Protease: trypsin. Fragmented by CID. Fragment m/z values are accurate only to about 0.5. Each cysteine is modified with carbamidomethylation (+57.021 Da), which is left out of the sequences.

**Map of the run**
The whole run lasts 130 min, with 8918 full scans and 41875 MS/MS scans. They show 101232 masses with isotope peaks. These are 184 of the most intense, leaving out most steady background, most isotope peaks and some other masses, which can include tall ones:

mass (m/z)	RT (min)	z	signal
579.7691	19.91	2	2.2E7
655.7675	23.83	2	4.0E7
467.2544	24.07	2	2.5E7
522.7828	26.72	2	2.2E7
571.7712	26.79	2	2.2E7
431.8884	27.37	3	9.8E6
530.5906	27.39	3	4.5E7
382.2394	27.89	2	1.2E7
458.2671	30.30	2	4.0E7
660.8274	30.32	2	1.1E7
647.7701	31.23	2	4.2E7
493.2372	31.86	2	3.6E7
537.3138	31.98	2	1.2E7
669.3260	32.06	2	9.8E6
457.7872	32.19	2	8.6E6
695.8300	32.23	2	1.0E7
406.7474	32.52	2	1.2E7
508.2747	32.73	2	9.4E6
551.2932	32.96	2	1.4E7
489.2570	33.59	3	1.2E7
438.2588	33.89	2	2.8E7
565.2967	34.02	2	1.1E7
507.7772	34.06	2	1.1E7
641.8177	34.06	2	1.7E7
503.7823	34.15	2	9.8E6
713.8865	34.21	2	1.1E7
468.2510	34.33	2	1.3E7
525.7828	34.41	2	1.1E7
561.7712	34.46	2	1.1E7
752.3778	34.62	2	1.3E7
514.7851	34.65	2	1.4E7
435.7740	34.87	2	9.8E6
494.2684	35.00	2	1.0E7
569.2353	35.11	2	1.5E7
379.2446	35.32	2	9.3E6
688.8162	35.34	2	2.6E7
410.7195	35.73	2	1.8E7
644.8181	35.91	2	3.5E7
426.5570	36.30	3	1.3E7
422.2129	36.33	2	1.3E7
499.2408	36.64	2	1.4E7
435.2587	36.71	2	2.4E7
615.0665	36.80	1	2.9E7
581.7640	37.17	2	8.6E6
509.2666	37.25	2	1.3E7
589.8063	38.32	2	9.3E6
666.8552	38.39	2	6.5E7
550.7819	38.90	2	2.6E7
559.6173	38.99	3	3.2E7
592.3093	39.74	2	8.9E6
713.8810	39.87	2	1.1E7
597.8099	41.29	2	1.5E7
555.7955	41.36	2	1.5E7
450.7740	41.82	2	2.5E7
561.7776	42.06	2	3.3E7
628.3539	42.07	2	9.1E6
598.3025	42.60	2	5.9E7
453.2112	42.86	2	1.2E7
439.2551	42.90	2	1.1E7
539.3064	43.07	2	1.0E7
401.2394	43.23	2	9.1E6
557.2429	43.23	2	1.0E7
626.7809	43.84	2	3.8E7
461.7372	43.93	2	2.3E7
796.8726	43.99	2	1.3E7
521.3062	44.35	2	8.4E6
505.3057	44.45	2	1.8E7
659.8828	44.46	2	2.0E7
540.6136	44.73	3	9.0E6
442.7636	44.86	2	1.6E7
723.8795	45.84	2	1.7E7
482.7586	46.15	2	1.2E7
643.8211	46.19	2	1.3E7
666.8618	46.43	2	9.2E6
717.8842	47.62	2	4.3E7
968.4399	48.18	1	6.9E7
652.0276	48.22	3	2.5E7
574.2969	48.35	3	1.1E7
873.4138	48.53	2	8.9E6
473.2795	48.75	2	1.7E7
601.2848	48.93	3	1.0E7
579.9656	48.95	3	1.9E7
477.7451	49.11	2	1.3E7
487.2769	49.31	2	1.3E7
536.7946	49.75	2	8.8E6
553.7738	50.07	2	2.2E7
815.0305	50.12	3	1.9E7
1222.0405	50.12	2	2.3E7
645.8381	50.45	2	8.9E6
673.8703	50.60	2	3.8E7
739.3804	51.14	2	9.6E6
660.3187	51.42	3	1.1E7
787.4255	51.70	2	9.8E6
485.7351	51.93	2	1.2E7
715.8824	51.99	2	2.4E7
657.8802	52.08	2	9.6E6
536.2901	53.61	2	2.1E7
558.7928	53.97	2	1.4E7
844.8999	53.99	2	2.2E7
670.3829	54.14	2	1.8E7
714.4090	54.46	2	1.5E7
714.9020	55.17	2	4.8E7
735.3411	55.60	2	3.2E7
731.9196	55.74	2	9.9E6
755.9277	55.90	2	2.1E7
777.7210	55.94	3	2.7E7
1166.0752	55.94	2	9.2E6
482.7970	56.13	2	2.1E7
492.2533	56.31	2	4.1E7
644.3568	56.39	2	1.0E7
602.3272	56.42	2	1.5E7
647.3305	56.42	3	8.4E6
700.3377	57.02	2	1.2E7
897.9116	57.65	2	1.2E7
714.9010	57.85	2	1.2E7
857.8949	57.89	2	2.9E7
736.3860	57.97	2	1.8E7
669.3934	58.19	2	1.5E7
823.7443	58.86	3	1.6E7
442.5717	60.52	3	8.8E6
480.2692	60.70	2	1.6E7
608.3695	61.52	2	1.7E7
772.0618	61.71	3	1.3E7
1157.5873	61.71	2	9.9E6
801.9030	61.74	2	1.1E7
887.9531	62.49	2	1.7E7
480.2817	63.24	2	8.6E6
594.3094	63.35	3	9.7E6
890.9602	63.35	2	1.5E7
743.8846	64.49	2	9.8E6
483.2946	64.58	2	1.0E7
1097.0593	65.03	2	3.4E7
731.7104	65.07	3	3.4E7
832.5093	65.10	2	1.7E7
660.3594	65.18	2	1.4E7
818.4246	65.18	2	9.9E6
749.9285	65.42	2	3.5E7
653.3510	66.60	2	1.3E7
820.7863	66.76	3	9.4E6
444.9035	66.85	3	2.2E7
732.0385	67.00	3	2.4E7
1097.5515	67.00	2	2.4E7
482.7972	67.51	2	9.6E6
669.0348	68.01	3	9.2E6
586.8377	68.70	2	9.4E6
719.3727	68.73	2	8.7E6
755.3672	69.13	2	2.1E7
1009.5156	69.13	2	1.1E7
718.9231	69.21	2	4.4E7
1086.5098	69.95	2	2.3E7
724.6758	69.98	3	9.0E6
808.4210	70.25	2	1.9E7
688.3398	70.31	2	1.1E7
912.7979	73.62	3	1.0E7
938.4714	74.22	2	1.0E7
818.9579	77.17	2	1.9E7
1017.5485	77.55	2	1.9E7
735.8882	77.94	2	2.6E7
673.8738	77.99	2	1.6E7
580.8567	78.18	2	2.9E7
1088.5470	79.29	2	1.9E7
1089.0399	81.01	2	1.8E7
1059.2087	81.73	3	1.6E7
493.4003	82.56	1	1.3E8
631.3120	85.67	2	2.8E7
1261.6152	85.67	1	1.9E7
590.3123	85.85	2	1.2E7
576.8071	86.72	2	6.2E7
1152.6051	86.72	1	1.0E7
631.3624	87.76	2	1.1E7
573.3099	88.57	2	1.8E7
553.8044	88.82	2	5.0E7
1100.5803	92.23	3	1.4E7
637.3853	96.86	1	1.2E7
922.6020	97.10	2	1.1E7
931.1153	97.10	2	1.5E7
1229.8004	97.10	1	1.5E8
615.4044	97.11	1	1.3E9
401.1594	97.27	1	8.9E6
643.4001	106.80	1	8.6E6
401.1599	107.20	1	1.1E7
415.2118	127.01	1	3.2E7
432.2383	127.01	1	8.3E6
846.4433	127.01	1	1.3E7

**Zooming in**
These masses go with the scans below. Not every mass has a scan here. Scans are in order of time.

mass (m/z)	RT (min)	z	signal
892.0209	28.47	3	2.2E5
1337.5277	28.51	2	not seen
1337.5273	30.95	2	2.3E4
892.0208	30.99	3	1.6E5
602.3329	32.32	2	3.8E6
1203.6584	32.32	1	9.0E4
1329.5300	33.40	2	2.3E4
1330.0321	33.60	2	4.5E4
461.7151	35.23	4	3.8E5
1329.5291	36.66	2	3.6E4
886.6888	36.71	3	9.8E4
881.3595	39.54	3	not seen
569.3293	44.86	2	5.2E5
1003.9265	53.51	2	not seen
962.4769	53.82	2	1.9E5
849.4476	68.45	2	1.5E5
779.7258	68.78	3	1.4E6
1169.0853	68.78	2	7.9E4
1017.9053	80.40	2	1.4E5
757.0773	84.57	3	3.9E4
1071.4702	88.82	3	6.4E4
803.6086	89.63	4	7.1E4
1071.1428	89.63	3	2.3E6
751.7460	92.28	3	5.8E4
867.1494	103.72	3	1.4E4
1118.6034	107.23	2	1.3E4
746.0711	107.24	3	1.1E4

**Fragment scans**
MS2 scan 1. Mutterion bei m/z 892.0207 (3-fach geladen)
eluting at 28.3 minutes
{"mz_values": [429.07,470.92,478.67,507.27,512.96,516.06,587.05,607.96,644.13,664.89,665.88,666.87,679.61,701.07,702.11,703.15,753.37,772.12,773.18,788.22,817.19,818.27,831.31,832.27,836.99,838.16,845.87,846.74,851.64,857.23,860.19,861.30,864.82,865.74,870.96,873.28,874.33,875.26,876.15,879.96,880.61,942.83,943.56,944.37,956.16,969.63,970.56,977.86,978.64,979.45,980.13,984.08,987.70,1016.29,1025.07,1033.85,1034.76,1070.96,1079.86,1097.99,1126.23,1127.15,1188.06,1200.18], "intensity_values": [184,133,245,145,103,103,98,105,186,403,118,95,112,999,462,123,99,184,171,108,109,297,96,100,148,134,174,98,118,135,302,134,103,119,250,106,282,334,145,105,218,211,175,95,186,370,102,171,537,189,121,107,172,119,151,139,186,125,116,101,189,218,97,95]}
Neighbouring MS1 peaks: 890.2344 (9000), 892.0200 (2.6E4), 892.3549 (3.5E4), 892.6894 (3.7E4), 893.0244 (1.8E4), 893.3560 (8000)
Putative peptide: MYQGGAGGDM[+15.9949]GGAM[+15.9949]DDDGPSAGGASGAGPK
Confidence in the match: very likely, 95%
What each peak is: 701.07 y9; 702.11 y9 13C; 664.89 b7; 860.19 b18++; 478.67 y12++; 1126.23 y27++; 956.16 y12; 644.13 y8; 772.12 y10; 429.07 y5; 845.87 y20++; 836.99 b9; 1033.85 y24++; 665.88 b7 13C; 1079.86 b24++; 679.61 y16++; 817.19 y19++; 984.08 b10; 607.96 b6; 516.06 y6; 1097.99 y26++ or b12; 753.37 y17++; 587.05 y7; 831.31 b17++

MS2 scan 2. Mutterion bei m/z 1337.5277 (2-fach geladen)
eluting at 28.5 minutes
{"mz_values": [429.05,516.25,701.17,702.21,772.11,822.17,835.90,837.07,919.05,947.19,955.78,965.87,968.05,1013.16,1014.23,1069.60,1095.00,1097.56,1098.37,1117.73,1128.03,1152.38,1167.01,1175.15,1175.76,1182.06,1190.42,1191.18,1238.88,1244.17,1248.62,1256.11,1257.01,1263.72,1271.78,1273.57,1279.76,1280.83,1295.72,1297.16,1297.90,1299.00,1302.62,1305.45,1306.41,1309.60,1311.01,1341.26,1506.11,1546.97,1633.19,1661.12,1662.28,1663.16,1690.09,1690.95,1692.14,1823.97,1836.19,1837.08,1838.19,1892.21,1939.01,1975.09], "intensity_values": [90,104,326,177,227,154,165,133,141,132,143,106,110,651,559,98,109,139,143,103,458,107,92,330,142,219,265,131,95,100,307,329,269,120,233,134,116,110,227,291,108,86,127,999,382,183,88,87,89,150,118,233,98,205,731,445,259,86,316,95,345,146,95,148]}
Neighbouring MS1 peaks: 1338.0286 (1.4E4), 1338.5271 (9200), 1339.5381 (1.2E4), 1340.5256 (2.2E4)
Same neutral mass as scan 1, at another charge and at about the same time. Recurring here: that scan's y5, y6, y9 and y10.
Putative peptide: MYQGGAGGDM[+15.9949]GGAM[+15.9949]DDDGPSAGGASGAGPK
Confidence in the match: very likely, 90%
Alternatives: M[+15.9949]YQGGAGGDMGGAM[+15.9949]DDDGPSAGGASGAGPK - long shot, 5%
Too few site-determining ions to place the modification firmly.
What each peak is (first sequence): 1013.16 y13; 1128.03 y14; 701.17 y9; 1190.42 y28++; 1271.78 y29++; 1661.12 b17; 772.11 y10; 702.21 y9 13C; 1098.37 b12 or y26++; 919.05 y21++; 1633.19 y19 or a17; 516.25 y6; 1662.28 b17 13C; 429.05 y5; 1341.26 y16-NH3

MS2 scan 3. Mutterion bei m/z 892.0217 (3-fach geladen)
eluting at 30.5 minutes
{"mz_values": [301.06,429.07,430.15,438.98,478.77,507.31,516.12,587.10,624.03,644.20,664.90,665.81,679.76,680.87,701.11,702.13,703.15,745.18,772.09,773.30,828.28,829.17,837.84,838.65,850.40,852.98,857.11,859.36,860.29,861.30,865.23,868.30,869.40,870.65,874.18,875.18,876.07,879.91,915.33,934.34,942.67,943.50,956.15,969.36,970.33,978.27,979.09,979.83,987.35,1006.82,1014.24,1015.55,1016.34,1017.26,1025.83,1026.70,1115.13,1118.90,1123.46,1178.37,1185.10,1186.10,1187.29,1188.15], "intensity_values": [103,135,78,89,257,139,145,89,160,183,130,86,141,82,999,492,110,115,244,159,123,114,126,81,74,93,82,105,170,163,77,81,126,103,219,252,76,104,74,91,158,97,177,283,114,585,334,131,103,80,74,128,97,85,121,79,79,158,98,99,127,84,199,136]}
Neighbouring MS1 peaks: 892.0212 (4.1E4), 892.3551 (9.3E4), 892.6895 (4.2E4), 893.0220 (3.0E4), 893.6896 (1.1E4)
Same neutral mass as scan 2, in a different charge state, but 2 min later. A modification may sit on another residue here, which would move the fragments between the two sites. The peaks in common include scan 2's y5, y6, y9 and y10.
Putative peptide: M[+15.9949]YQGGAGGDM[+15.9949]GGAMDDDGPSAGGASGAGPK
Confidence in the match: very likely, 95%
What each peak is: 701.11 y9; 978.27 b21-H2O++; 702.13 y9 13C; 772.09 y10; 1187.29 b27++; 644.20 y8; 956.15 y12; 624.03 b6; 516.12 y6; 679.76 y16++; 429.07 y5; 1185.10 b13; 837.84 y20++; 1025.83 y24++; 745.18 y17++; 859.36 y11; 987.35 b21++; 301.06 y3; 1178.37 b27-H2O++; 1123.46 b25++; 852.98 b9; 438.98 b3; 587.10 y7; 1186.10 b13 13C; 1006.82 b22-H2O++; 850.40 b18-H2O++

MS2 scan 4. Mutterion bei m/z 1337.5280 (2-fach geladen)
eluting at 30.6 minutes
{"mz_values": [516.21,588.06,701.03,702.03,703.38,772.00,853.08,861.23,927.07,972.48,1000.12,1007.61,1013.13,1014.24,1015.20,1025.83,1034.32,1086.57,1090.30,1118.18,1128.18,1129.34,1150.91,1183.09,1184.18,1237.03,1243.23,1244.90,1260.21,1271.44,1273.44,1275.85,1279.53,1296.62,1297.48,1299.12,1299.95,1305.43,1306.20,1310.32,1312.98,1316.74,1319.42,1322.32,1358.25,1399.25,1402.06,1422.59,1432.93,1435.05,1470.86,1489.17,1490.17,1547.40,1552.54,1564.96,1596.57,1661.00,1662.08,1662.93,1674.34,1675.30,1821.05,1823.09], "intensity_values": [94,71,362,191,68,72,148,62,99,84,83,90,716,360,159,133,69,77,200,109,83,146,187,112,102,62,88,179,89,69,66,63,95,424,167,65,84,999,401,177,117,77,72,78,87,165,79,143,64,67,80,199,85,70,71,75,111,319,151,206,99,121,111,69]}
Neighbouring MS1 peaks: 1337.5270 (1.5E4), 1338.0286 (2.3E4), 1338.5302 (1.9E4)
Same precursor as scan 2, but 2 min later. A modification may sit on another residue here, which would move the fragments between the two sites. Shared peaks include scan 2's y6, y9, y10, y13 and y14.
Putative peptide: M[+15.9949]YQGGAGGDM[+15.9949]GGAMDDDGPSAGGASGAGPK
Confidence in the match: likely, 80%
Alternatives: M[+15.9949]YQGGAGGDMGGAM[+15.9949]DDDGPSAGGASGAGPK - long shot, 10%
Too few site-determining ions to place the modification firmly.
What each peak is (first sequence): 1013.13 y13; 701.03 y9; 1014.24 y13 13C; 1489.17 y17; 702.03 y9 13C; 853.08 b9; 1025.83 y24++; 1675.30 y20 13C; 1118.18 y27++; 1674.34 y20; 516.21 y6; 1243.23 y15; 1358.25 y16; 1490.17 y17 13C; 1128.18 y14; 1000.12 b10; 772.00 y10; 1299.12 b14-NH3

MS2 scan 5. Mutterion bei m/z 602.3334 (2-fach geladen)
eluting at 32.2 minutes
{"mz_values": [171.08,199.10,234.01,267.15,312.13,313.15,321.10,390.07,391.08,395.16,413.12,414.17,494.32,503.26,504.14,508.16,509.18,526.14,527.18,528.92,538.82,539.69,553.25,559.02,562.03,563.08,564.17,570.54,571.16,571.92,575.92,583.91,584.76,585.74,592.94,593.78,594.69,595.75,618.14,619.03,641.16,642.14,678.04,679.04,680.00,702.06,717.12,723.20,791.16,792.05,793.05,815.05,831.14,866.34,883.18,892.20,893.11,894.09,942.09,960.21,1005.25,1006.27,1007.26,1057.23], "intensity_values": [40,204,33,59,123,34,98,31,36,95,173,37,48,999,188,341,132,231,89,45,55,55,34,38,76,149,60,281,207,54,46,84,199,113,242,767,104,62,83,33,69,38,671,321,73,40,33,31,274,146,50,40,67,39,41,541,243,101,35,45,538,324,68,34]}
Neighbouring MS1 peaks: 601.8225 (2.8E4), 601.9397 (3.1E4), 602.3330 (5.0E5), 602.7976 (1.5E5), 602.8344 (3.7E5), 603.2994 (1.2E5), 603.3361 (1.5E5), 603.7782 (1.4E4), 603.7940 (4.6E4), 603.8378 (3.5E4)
Putative peptide: VVITIDNQSSK
Confidence in the match: near certain, 99%
What each peak is: 503.26 y9++; 678.04 y6; 892.20 y8; 1005.25 y9; 508.16 b5-H2O; 1006.27 y9 13C; 679.04 y6 13C; 791.16 y7; 893.11 y8 13C; 592.94 precursor-H2O++; 526.14 b5; 199.10 b2; 413.12 b4; 563.08 y5; 792.05 y7 13C; 509.18 b5-H2O 13C; 312.13 b3; 321.10 y3; 395.16 b4-H2O; 527.18 b5 13C; 641.16 b6; 564.17 y5 13C; 883.18 b8; 171.08 a2; 866.34 b8-NH3; 642.14 b6 13C; 414.17 b4 13C; 1057.23 b10; 234.01 y2

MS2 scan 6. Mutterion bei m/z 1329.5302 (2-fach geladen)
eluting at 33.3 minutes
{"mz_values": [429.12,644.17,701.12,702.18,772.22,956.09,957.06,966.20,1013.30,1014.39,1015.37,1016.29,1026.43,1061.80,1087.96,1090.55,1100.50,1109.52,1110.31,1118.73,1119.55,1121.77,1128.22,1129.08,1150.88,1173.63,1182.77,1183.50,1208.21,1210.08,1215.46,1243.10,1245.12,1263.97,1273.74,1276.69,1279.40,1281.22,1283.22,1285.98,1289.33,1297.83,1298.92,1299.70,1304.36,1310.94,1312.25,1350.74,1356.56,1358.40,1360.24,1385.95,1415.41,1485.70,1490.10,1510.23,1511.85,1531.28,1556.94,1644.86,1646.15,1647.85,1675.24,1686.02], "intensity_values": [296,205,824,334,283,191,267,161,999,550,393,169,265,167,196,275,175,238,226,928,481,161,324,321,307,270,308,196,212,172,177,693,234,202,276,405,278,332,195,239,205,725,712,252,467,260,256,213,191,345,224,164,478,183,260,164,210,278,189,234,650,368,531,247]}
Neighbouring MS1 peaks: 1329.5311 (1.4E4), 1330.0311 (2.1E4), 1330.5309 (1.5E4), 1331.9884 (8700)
Putative peptide: MYQGGAGGDM[+15.9949]GGAMDDDGPSAGGASGAGPK
Confidence in the match: toss-up, 45%
Alternatives: M[+15.9949]YQGGAGGDMGGAMDDDGPSAGGASGAGPK - long shot, 35%; MYQGGAGGDMGGAM[+15.9949]DDDGPSAGGASGAGPK - long shot, 10%
Too few site-determining ions to place the modification firmly.
What each peak is (first sequence): 1013.30 y13; 1118.73 y27++; 701.12 y9; 1243.10 y15; 1014.39 y13 13C; 1415.41 b15; 1358.40 y16; 702.18 y9 13C; 1128.22 y14; 1182.77 y28++; 429.12 y5; 772.22 y10; 644.17 y8; 1263.97 y29++; 1283.22 b14-NH3; 956.09 y12 or a10; 966.20 b10-H2O

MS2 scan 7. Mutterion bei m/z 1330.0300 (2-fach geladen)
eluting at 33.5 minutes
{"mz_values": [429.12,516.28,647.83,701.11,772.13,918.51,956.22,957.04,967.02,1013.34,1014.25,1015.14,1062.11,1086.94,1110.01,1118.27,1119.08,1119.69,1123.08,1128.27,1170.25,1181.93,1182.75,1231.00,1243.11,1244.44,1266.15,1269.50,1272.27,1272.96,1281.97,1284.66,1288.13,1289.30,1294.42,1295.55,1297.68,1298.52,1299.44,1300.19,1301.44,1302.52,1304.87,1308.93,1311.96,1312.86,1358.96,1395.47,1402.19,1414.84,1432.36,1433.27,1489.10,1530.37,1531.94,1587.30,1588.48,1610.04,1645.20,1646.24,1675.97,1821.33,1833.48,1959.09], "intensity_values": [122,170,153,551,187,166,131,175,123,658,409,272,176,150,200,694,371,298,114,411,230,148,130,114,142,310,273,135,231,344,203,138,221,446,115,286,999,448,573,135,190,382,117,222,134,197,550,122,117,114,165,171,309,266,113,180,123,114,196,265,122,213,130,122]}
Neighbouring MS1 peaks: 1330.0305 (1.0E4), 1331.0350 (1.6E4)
Putative peptide: MYQGGAGGDMGGAM[+15.9949]DDDGPSAGGASGAGPK at M+1
Confidence in the match: toss-up, 45%
Alternatives: MYQGGAGGDM[+15.9949]GGAMDDDGPSAGGASGAGPK at M+1 - long shot, 35%; M[+15.9949]YQGGAGGDMGGAMDDDGPSAGGASGAGPK at M+1 - long shot, 10%
Too few site-determining ions to place the modification firmly.
What each peak is (first sequence): 1118.27 y27++; 1013.34 y13; 701.11 y9; 1128.27 y14; 1014.25 y13 13C; 1530.37 b16; 1272.27 a14; 1645.20 b17; 772.13 y10; 516.28 y6; 1300.19 b14; 956.22 y12; 429.12 y5

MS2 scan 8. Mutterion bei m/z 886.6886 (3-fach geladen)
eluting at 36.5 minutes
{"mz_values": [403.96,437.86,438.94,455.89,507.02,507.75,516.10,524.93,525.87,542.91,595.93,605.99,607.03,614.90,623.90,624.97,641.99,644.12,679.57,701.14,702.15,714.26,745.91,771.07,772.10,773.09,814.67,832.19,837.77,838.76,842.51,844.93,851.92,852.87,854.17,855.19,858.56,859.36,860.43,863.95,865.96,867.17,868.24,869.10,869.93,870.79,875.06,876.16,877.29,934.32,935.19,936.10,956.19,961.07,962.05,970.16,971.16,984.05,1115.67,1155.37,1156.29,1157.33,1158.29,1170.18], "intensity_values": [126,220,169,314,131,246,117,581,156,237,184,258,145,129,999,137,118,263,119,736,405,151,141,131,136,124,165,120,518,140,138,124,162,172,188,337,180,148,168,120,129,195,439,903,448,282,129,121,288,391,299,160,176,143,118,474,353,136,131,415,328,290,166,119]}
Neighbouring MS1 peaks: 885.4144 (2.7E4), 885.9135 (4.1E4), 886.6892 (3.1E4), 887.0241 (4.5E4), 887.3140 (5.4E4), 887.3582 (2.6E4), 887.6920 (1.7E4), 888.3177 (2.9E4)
Against scan 1, the neutral mass is about 16.00 Da lighter. Shared peaks include scan 1's b10, y6, y8, y9, y10 and y16++. Moved by the same mass, divided by the ion's charge: that scan's b18++ to 851.92, y20++ to 837.77.
Putative peptide: M[+15.9949]YQGGAGGDMGGAMDDDGPSAGGASGAGPK
Confidence in the match: likely, 80%
What each peak is: 623.90 b6; 701.14 y9; 837.77 y20++; 970.16 b21-H2O++; 702.15 y9 13C; 644.12 y8; 605.99 b6-H2O; 956.19 y12 or a10; 851.92 b18++; 961.07 y22++; 624.97 b6 13C; 984.05 b10; 772.10 y10; 679.57 y16++; 516.10 y6

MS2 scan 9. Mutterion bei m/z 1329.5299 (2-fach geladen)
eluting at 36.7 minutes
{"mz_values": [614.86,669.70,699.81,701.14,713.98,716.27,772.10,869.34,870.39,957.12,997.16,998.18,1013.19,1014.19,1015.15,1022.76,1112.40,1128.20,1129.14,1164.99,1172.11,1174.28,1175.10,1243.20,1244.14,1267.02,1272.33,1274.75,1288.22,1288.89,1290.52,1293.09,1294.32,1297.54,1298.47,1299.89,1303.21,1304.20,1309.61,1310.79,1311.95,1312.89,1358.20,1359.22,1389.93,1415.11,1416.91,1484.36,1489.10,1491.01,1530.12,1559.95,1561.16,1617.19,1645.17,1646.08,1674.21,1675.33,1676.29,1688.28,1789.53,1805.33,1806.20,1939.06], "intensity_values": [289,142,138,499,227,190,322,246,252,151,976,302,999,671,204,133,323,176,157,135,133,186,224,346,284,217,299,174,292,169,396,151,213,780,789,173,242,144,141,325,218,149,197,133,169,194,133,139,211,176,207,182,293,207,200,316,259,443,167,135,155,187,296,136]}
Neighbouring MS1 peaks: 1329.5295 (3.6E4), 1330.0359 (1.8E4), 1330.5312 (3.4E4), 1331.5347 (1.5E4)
Compared with scan 2, this peptide measures about 16.00 Da lighter. Recurring here: that scan's y9, y10, y13 and y14. Shifted by that mass: that scan's b17 to 1645.17.
Putative peptide: M[+15.9949]YQGGAGGDMGGAMDDDGPSAGGASGAGPK
Confidence in the match: likely, 70%
Alternatives: MYQGGAGGDM[+15.9949]GGAMDDDGPSAGGASGAGPK - long shot, 15%; MYQGGAGGDMGGAM[+15.9949]DDDGPSAGGASGAGPK - long shot, 5%
Too few site-determining ions to place the modification firmly.
What each peak is (first sequence): 1013.19 y13; 1014.19 y13 13C; 701.14 y9; 1243.20 y15; 772.10 y10; 1272.33 a14; 1244.14 y15 13C; 1674.21 y20 or a18; 1530.12 b16; 1617.19 y19 or a17; 1645.17 b17; 1358.20 y16; 1415.11 b15; 1805.33 y21; 1174.28 y28++; 1128.20 y14; 1129.14 y14 13C; 1359.22 y16 13C

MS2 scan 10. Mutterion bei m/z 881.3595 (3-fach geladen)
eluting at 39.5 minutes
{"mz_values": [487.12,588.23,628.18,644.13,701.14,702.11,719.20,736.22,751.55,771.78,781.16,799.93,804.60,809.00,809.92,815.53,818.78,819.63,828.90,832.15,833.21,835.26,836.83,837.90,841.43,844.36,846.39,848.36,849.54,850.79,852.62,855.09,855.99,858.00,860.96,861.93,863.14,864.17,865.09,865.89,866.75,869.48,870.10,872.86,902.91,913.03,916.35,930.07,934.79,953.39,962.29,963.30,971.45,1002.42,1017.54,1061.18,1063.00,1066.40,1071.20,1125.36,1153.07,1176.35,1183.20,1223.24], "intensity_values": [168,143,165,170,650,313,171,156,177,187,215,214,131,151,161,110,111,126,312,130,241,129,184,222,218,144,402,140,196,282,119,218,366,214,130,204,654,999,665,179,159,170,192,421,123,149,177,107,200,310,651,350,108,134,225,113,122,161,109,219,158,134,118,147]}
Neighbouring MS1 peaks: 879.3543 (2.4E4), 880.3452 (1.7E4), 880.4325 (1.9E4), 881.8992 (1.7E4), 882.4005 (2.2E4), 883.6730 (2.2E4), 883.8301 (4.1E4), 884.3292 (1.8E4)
Compared with scan 3, the neutral mass is about 31.99 Da lighter. Shared peaks include that scan's y9 and y20++. Moved by the same mass, divided by the ion's charge: scan 3's b21++ to 971.45.
Putative peptide: MYQGGAGGDMGGAMDDDGPSAGGASGAGPK
Confidence in the match: very likely, 90%
What each peak is: 962.29 b21-H2O++; 701.14 y9; 702.11 y9 13C; 837.90 y20++; 841.43 y11-H2O; 781.16 y18++; 815.53 b17++; 971.45 b21++

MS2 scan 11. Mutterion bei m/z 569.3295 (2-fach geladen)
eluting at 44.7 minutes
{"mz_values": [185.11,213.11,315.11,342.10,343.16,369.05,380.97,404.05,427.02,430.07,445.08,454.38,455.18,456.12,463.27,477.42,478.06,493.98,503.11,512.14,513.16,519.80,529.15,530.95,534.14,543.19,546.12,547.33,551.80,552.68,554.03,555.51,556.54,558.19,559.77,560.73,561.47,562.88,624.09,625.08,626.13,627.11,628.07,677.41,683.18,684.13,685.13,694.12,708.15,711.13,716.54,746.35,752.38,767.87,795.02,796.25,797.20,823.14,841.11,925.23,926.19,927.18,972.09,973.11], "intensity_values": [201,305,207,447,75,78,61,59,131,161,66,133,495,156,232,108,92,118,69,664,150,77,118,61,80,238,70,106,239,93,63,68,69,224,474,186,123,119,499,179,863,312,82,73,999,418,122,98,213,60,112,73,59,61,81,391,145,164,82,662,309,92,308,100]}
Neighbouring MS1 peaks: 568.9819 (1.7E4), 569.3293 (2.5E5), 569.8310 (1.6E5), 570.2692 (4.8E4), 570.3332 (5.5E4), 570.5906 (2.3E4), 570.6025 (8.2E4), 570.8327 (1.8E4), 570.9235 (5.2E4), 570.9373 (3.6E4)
Putative peptide: VIELGPVDPAK
Confidence in the match: near certain, 99%
What each peak is: 683.18 y7; 626.13 y6; 512.14 b5; 925.23 y9; 455.18 b4; 342.10 b3; 684.13 y7 13C; 796.25 y8; 627.11 y6 13C; 926.19 y9 13C; 213.11 b2; 463.27 y9++; 708.15 b7; 315.11 y3; 185.11 a2; 823.14 b8; 430.07 y4; 456.12 b4 13C; 513.16 b5 13C; 797.20 y8 13C; 427.02 a4; 529.15 y5; 519.80 y10++

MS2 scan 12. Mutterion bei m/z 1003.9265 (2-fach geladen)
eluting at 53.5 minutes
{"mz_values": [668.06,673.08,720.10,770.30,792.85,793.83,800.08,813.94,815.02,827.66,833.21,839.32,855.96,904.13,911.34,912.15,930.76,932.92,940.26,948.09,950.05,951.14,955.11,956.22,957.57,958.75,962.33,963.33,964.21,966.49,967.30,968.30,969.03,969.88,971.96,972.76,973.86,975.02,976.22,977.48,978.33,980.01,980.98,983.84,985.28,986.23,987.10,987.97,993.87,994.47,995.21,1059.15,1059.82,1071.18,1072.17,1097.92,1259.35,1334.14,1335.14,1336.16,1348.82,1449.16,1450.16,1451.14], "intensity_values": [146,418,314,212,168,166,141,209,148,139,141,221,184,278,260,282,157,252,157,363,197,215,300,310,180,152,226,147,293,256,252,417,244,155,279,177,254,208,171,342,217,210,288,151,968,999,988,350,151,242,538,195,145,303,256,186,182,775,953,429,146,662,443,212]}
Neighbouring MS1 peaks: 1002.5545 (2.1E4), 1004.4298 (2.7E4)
Putative peptide: SLEEVDPCEDLSDDDIR
Confidence in the match: near certain, 99%
What each peak is: 1334.14 y11; 1449.16 y12; 1450.16 y12 13C; 673.08 b6; 948.09 y8; 720.10 y6; 912.15 b8-H2O; 839.32 y14++; 1059.15 b9; 833.21 y7

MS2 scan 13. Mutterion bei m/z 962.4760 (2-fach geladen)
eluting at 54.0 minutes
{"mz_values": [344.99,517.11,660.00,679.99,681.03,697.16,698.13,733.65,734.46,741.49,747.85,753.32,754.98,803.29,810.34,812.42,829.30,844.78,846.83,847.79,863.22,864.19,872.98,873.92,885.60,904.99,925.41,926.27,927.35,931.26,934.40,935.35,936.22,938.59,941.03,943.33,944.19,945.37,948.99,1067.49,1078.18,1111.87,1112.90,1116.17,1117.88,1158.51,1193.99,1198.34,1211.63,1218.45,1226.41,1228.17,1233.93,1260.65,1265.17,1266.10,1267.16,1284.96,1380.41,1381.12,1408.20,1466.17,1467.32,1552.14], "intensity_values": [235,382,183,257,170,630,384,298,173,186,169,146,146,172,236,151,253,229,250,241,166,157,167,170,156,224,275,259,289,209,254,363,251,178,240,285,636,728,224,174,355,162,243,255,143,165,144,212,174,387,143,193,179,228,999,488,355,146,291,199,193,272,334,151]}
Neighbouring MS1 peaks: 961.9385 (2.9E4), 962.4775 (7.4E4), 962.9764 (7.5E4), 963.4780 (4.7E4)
Putative peptide: ACIISNPDQDIGPEGLPK
Confidence in the match: very likely, 95%
What each peak is: 1265.17 y12; 697.16 y7; 1266.10 y12 13C; 517.11 a5; 733.65 y14++; 925.41 y9; 846.83 y16++; 810.34 y8; 344.99 b3

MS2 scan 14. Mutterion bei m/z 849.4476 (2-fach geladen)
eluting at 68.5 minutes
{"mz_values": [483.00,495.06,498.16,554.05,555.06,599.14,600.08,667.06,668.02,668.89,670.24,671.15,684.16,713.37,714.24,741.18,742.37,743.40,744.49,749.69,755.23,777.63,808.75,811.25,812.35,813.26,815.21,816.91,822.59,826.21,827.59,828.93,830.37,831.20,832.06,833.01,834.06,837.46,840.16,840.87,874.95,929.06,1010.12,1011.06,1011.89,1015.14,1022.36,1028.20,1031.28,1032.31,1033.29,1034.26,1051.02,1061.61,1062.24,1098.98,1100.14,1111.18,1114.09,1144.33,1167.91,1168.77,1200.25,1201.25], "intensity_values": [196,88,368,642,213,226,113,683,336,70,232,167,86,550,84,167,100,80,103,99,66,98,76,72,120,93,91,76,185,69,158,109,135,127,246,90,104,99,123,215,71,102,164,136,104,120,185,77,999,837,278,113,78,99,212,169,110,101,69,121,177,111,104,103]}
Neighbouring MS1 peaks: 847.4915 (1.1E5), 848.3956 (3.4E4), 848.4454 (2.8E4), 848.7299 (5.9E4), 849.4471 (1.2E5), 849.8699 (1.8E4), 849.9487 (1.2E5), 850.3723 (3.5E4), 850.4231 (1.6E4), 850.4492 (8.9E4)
Putative peptide: [-17.0265]-QQQDALPTYATPILR
Confidence in the match: very likely, 95%
What each peak is: 1031.28 y9; 667.06 b6; 554.05 b5; 498.16 y4; 668.02 b6 13C; 670.24 y6; 599.14 y5; 555.06 b5 13C; 483.00 b4; 840.16 precursor-H2O++; 600.08 y5 13C; 1028.20 b9

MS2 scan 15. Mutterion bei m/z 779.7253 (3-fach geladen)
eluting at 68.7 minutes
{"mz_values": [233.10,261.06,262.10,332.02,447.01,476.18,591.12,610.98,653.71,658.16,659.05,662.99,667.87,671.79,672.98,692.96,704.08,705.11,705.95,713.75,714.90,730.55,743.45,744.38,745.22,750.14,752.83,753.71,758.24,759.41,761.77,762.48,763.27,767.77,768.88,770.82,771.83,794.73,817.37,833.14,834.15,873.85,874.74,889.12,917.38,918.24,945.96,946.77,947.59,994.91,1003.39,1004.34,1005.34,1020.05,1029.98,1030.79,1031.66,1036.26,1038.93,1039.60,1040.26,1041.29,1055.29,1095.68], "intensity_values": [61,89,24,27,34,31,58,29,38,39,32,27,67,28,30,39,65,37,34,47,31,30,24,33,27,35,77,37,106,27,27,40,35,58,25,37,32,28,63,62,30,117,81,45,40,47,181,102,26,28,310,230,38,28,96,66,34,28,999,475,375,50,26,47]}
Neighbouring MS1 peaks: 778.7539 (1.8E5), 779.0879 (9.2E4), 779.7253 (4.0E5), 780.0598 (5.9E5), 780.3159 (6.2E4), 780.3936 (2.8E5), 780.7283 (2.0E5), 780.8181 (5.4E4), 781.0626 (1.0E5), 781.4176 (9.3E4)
Putative peptide: FLADGSGTYTHALGLELDLSEK
Confidence in the match: near certain, 99%
What each peak is: 1038.93 y20++; 1003.39 y9; 1004.34 y9 13C; 945.96 y18++; 873.85 y16++ or b17++; 1029.98 y20-H2O++; 261.06 b2; 752.83 b15++; 667.87 b13++; 817.37 b16++; 233.10 a2; 917.38 y17++; 447.01 b4; 476.18 y4; 794.73 y14++; 332.02 b3

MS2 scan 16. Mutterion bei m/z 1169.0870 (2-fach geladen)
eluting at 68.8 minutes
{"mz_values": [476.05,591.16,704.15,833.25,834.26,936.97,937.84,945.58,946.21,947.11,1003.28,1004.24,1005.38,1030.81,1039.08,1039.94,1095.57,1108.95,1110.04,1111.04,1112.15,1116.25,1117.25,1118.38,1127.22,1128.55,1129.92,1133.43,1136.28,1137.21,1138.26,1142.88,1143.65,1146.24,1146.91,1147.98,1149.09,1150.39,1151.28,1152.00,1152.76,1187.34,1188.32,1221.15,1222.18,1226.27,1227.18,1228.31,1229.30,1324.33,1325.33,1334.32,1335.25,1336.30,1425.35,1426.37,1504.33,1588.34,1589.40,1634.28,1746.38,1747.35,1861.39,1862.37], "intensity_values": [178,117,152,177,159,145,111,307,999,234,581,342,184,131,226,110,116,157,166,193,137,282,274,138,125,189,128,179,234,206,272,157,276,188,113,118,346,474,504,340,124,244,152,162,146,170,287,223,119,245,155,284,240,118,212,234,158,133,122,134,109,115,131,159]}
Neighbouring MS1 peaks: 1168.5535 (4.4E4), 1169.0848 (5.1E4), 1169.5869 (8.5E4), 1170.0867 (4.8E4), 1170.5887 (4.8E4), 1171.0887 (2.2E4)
Same neutral mass as scan 15, in a different charge state and at about the same time. The peaks in common include scan 15's y4, y9 and y18++.
Putative peptide: FLADGSGTYTHALGLELDLSEK
Confidence in the match: near certain, 99%
What each peak is: 946.21 y8; 1003.28 y9; 1150.39 b11; 1004.24 y9 13C; 945.58 y18++; 1334.32 b13; 1116.25 y10; 1324.33 y12; 1187.34 y11; 1335.25 b13 13C; 947.11 y8 13C; 1426.37 y13 13C; 1425.35 y13; 476.05 y4; 833.25 y7; 1221.15 b12; 1504.33 b15; 1325.33 y12 13C; 1188.32 y11 13C; 704.15 y6; 1222.18 b12 13C; 1588.34 y14; 1589.40 y14 13C; 591.16 y5 or b6

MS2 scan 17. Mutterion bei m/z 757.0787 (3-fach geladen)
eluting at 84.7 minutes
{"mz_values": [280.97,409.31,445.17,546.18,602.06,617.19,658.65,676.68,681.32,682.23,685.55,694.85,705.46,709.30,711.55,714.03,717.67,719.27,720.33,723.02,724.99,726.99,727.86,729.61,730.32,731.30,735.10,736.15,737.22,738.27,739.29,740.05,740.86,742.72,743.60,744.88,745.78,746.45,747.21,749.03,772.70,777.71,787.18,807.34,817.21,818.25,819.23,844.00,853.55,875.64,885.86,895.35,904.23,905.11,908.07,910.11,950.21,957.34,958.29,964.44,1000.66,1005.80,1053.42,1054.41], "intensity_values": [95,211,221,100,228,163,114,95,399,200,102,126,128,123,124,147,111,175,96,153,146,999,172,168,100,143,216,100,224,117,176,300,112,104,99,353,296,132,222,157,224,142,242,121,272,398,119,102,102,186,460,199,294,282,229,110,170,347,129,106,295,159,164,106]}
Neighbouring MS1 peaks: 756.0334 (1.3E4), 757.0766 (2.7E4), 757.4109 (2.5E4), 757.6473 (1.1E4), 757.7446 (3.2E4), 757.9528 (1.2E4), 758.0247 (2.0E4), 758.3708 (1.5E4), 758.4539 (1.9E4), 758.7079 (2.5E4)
Putative peptide: QPVGVVGAVTPWNFPLAM[+15.9949]ITR
Confidence in the match: very likely, 90%
What each peak is: 726.99 b14++; 681.32 y11++; 807.34 b9; 964.44 y8

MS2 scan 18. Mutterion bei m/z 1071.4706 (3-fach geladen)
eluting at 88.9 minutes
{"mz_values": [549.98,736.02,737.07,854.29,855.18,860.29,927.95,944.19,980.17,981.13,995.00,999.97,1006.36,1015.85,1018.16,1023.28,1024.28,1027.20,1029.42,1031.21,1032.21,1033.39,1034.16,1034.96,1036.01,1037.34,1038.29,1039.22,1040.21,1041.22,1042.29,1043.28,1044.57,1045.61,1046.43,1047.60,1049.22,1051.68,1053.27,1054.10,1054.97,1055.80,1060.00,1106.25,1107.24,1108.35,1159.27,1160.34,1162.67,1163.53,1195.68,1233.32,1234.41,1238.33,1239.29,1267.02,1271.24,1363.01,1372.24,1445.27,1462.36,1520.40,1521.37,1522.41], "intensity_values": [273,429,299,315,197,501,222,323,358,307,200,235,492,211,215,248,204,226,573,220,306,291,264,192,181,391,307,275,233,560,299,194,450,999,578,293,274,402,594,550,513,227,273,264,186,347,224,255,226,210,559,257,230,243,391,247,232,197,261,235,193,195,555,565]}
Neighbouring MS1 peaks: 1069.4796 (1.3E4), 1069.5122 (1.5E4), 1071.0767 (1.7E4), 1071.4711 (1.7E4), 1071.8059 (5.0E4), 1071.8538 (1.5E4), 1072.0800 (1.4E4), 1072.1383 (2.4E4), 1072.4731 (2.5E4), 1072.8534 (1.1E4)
Putative peptide: DPTQQTAIDNFMVQELDGTQN[+0.9840]EWGWCK
Confidence in the match: long shot, 35%
Alternatives: DPTQQTAIDN[+0.9840]FMVQELDGTQNEWGWCK - long shot, 10%; DPTQQTAIDNFMVQ[+0.9840]ELDGTQNEWGWCK - long shot, 5%
Too few site-determining ions to place the modification firmly.
What each peak is (first sequence): 1053.27 b19++; 860.29 b15++; 736.02 y5; 1239.29 b22++; 980.17 y7; 1108.35 y8; 549.98 y4; 1271.24 y21++

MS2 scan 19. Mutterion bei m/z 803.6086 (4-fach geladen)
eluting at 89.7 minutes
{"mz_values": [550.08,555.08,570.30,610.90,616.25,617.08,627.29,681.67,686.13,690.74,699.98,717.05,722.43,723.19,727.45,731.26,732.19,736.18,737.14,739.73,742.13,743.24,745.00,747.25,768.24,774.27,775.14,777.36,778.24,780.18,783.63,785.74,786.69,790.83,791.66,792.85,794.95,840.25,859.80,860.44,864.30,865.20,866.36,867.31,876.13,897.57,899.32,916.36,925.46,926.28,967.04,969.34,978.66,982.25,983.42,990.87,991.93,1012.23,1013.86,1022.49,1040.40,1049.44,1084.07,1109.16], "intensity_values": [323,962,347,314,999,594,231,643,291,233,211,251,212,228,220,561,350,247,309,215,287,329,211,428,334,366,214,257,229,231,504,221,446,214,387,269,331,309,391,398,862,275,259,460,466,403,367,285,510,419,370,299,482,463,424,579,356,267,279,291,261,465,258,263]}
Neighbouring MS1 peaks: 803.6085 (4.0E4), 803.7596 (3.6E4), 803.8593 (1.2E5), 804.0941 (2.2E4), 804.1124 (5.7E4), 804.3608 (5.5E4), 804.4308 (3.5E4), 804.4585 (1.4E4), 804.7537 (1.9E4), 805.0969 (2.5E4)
Putative peptide: DPTQQTAIDNFMVQELDGTQNEWGWCK
Confidence in the match: very likely, 90%
What each peak is: 990.87 y16++; 731.26 b13++; 925.46 y15++; 876.13 y14++; 859.80 b15++; 570.30 b5; 550.08 y4; 916.36 b16++ or y15-H2O++; 736.18 y5; 690.74 y11++; 722.43 b13-H2O++

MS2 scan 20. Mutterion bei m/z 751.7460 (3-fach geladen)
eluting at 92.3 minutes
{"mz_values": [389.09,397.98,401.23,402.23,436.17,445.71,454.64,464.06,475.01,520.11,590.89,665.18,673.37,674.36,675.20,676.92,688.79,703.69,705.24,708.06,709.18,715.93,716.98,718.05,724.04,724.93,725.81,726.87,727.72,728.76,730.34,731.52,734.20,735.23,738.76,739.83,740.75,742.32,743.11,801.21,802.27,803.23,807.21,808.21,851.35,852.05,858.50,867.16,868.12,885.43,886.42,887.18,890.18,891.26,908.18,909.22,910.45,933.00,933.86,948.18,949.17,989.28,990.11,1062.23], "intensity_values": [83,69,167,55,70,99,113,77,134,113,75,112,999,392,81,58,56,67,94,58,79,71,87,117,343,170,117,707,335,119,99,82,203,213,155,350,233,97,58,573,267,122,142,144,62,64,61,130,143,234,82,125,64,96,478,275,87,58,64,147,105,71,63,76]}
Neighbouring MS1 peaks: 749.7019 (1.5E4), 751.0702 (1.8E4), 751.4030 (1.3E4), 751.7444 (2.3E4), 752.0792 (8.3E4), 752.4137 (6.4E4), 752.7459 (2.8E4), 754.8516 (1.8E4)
Compared with scan 17, this peptide measures about 16.00 Da lighter. The peaks in common include that scan's b9 and b14++. Moved by the same mass, divided by the ion's charge: that scan's y8 to 948.18, y11++ to 673.37.
Putative peptide: QPVGVVGAVTPWNFPLAMITR
Confidence in the match: near certain, 99%
What each peak is: 673.37 y11++; 726.87 b14++; 801.21 y7; 908.18 b10; 724.04 y12++; 909.22 b10 13C; 802.27 y7 13C; 401.23 y7++; 948.18 y8; 807.21 b9; 867.16 b17++; 887.18 y16++; 520.11 y4; 454.64 b10++; 949.17 y8 13C; 445.71 b10-H2O++; 389.09 y3; 464.06 b5-NH3; 1062.23 y9; 590.89 y5; 989.28 b19++; 890.18 b10-H2O; 933.00 b18++; 708.06 b8

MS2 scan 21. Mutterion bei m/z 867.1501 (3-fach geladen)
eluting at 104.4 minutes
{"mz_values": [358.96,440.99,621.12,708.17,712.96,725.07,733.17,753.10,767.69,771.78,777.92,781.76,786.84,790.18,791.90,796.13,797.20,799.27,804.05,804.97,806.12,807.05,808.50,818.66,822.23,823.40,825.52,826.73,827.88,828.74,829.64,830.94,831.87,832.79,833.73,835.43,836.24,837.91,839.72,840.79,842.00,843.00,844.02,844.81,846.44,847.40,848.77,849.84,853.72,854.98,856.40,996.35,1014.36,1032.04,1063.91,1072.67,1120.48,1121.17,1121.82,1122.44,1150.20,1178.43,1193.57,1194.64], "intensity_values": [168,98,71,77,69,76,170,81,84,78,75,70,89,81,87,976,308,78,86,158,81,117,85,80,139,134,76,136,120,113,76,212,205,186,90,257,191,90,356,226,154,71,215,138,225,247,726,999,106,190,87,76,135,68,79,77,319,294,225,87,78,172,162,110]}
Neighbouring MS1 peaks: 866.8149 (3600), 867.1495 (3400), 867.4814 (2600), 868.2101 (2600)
Putative peptide: unassigned

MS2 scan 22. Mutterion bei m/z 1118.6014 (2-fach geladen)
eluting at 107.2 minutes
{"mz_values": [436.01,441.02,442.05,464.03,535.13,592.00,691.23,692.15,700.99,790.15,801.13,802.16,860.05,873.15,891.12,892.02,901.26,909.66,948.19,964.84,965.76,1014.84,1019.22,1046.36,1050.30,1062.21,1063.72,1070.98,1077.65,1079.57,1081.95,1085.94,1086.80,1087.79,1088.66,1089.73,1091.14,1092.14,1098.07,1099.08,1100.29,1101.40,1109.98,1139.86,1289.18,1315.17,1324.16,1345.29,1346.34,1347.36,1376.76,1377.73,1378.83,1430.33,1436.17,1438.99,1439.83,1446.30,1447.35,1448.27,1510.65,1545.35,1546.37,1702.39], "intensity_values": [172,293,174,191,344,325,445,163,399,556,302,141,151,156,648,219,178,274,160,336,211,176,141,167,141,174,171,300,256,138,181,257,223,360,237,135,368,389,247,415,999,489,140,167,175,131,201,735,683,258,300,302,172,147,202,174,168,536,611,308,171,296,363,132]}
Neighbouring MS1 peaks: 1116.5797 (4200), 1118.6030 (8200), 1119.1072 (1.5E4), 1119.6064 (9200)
Compared with scan 20, the neutral mass is about 17.03 Da lighter. The peaks in common include that scan's y7, y8 and y9. Shifted by that mass: scan 20's b8 to 691.23, b9 to 790.15, b10 to 891.12.
Putative peptide: [-17.0265]-QPVGVVGAVTPWNFPLAMITR
Confidence in the match: very likely, 90%
What each peak is: 1345.29 y11; 1346.34 y11 13C; 891.12 b10; 790.15 b9; 1446.30 y12; 691.23 b8; 964.84 y18++; 592.00 a7; 801.13 y7; 1545.35 y13; 892.02 b10 13C; 464.03 b5; 1062.21 y9; 436.01 a5; 692.15 b8 13C; 948.19 y8; 873.15 b10-H2O; 802.16 y7 13C

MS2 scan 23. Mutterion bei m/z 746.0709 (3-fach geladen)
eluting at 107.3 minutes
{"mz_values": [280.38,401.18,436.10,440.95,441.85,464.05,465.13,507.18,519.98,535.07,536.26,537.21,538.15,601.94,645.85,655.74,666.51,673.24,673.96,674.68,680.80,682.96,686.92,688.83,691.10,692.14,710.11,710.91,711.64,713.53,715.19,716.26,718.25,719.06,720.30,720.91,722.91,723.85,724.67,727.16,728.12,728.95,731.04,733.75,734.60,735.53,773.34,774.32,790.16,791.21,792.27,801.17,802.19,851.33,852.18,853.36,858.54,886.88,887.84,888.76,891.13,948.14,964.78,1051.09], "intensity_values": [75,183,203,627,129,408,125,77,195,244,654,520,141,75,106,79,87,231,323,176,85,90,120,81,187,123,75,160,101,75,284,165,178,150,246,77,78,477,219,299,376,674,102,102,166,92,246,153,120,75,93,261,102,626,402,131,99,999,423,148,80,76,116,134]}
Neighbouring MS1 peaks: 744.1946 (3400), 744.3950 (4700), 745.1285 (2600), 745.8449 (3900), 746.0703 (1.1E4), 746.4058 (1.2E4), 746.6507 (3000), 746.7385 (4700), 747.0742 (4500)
The same neutral mass as scan 22, at another charge and at about the same time. Recurring here: that scan's b5, b8, b9, b10, y7, y8 and y18++.
Putative peptide: [-17.0265]-QPVGVVGAVTPWNFPLAMITR
Confidence in the match: very likely, 90%
What each peak is: 886.88 y16++; 723.85 y12++; 464.05 b5; 801.17 y7; 773.34 y13++; 673.24 y11++ or b8-H2O; 519.98 y4; 691.10 b8; 401.18 y7++; 718.25 b14++; 465.13 b5 13C; 790.16 b9; 964.78 y18++; 802.19 y7 13C; 891.13 b10; 948.14 y8; 791.21 b9 13C

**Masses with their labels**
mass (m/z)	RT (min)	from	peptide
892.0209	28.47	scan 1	MYQGGAGGDM[+15.9949]GGAM[+15.9949]DDDGPSAGGASGAGPK
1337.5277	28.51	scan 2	MYQGGAGGDM[+15.9949]GGAM[+15.9949]DDDGPSAGGASGAGPK (site uncertain)
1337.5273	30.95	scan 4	M[+15.9949]YQGGAGGDM[+15.9949]GGAMDDDGPSAGGASGAGPK (site uncertain)
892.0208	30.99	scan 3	M[+15.9949]YQGGAGGDM[+15.9949]GGAMDDDGPSAGGASGAGPK
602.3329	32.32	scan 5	VVITIDNQSSK
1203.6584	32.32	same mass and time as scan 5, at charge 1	VVITIDNQSSK
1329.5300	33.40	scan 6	MYQGGAGGDM[+15.9949]GGAMDDDGPSAGGASGAGPK (site uncertain)
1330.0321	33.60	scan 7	MYQGGAGGDMGGAM[+15.9949]DDDGPSAGGASGAGPK at M+1 (site uncertain)
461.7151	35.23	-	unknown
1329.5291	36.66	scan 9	M[+15.9949]YQGGAGGDMGGAMDDDGPSAGGASGAGPK (site uncertain)
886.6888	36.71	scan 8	M[+15.9949]YQGGAGGDMGGAMDDDGPSAGGASGAGPK (uncertain)
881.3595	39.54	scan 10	MYQGGAGGDMGGAMDDDGPSAGGASGAGPK
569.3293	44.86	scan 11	VIELGPVDPAK
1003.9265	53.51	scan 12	SLEEVDPCEDLSDDDIR
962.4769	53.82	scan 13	ACIISNPDQDIGPEGLPK
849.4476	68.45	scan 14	[-17.0265]-QQQDALPTYATPILR
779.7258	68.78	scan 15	FLADGSGTYTHALGLELDLSEK
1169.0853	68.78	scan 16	FLADGSGTYTHALGLELDLSEK
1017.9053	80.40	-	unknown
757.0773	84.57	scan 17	QPVGVVGAVTPWNFPLAM[+15.9949]ITR
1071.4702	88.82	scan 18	DPTQQTAIDNFMVQELDGTQN[+0.9840]EWGWCK (only a guess)
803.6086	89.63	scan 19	DPTQQTAIDNFMVQELDGTQNEWGWCK
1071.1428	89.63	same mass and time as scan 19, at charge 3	DPTQQTAIDNFMVQELDGTQNEWGWCK
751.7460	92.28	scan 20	QPVGVVGAVTPWNFPLAMITR
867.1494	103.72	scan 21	unknown
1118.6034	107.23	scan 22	[-17.0265]-QPVGVVGAVTPWNFPLAMITR
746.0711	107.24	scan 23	[-17.0265]-QPVGVVGAVTPWNFPLAMITR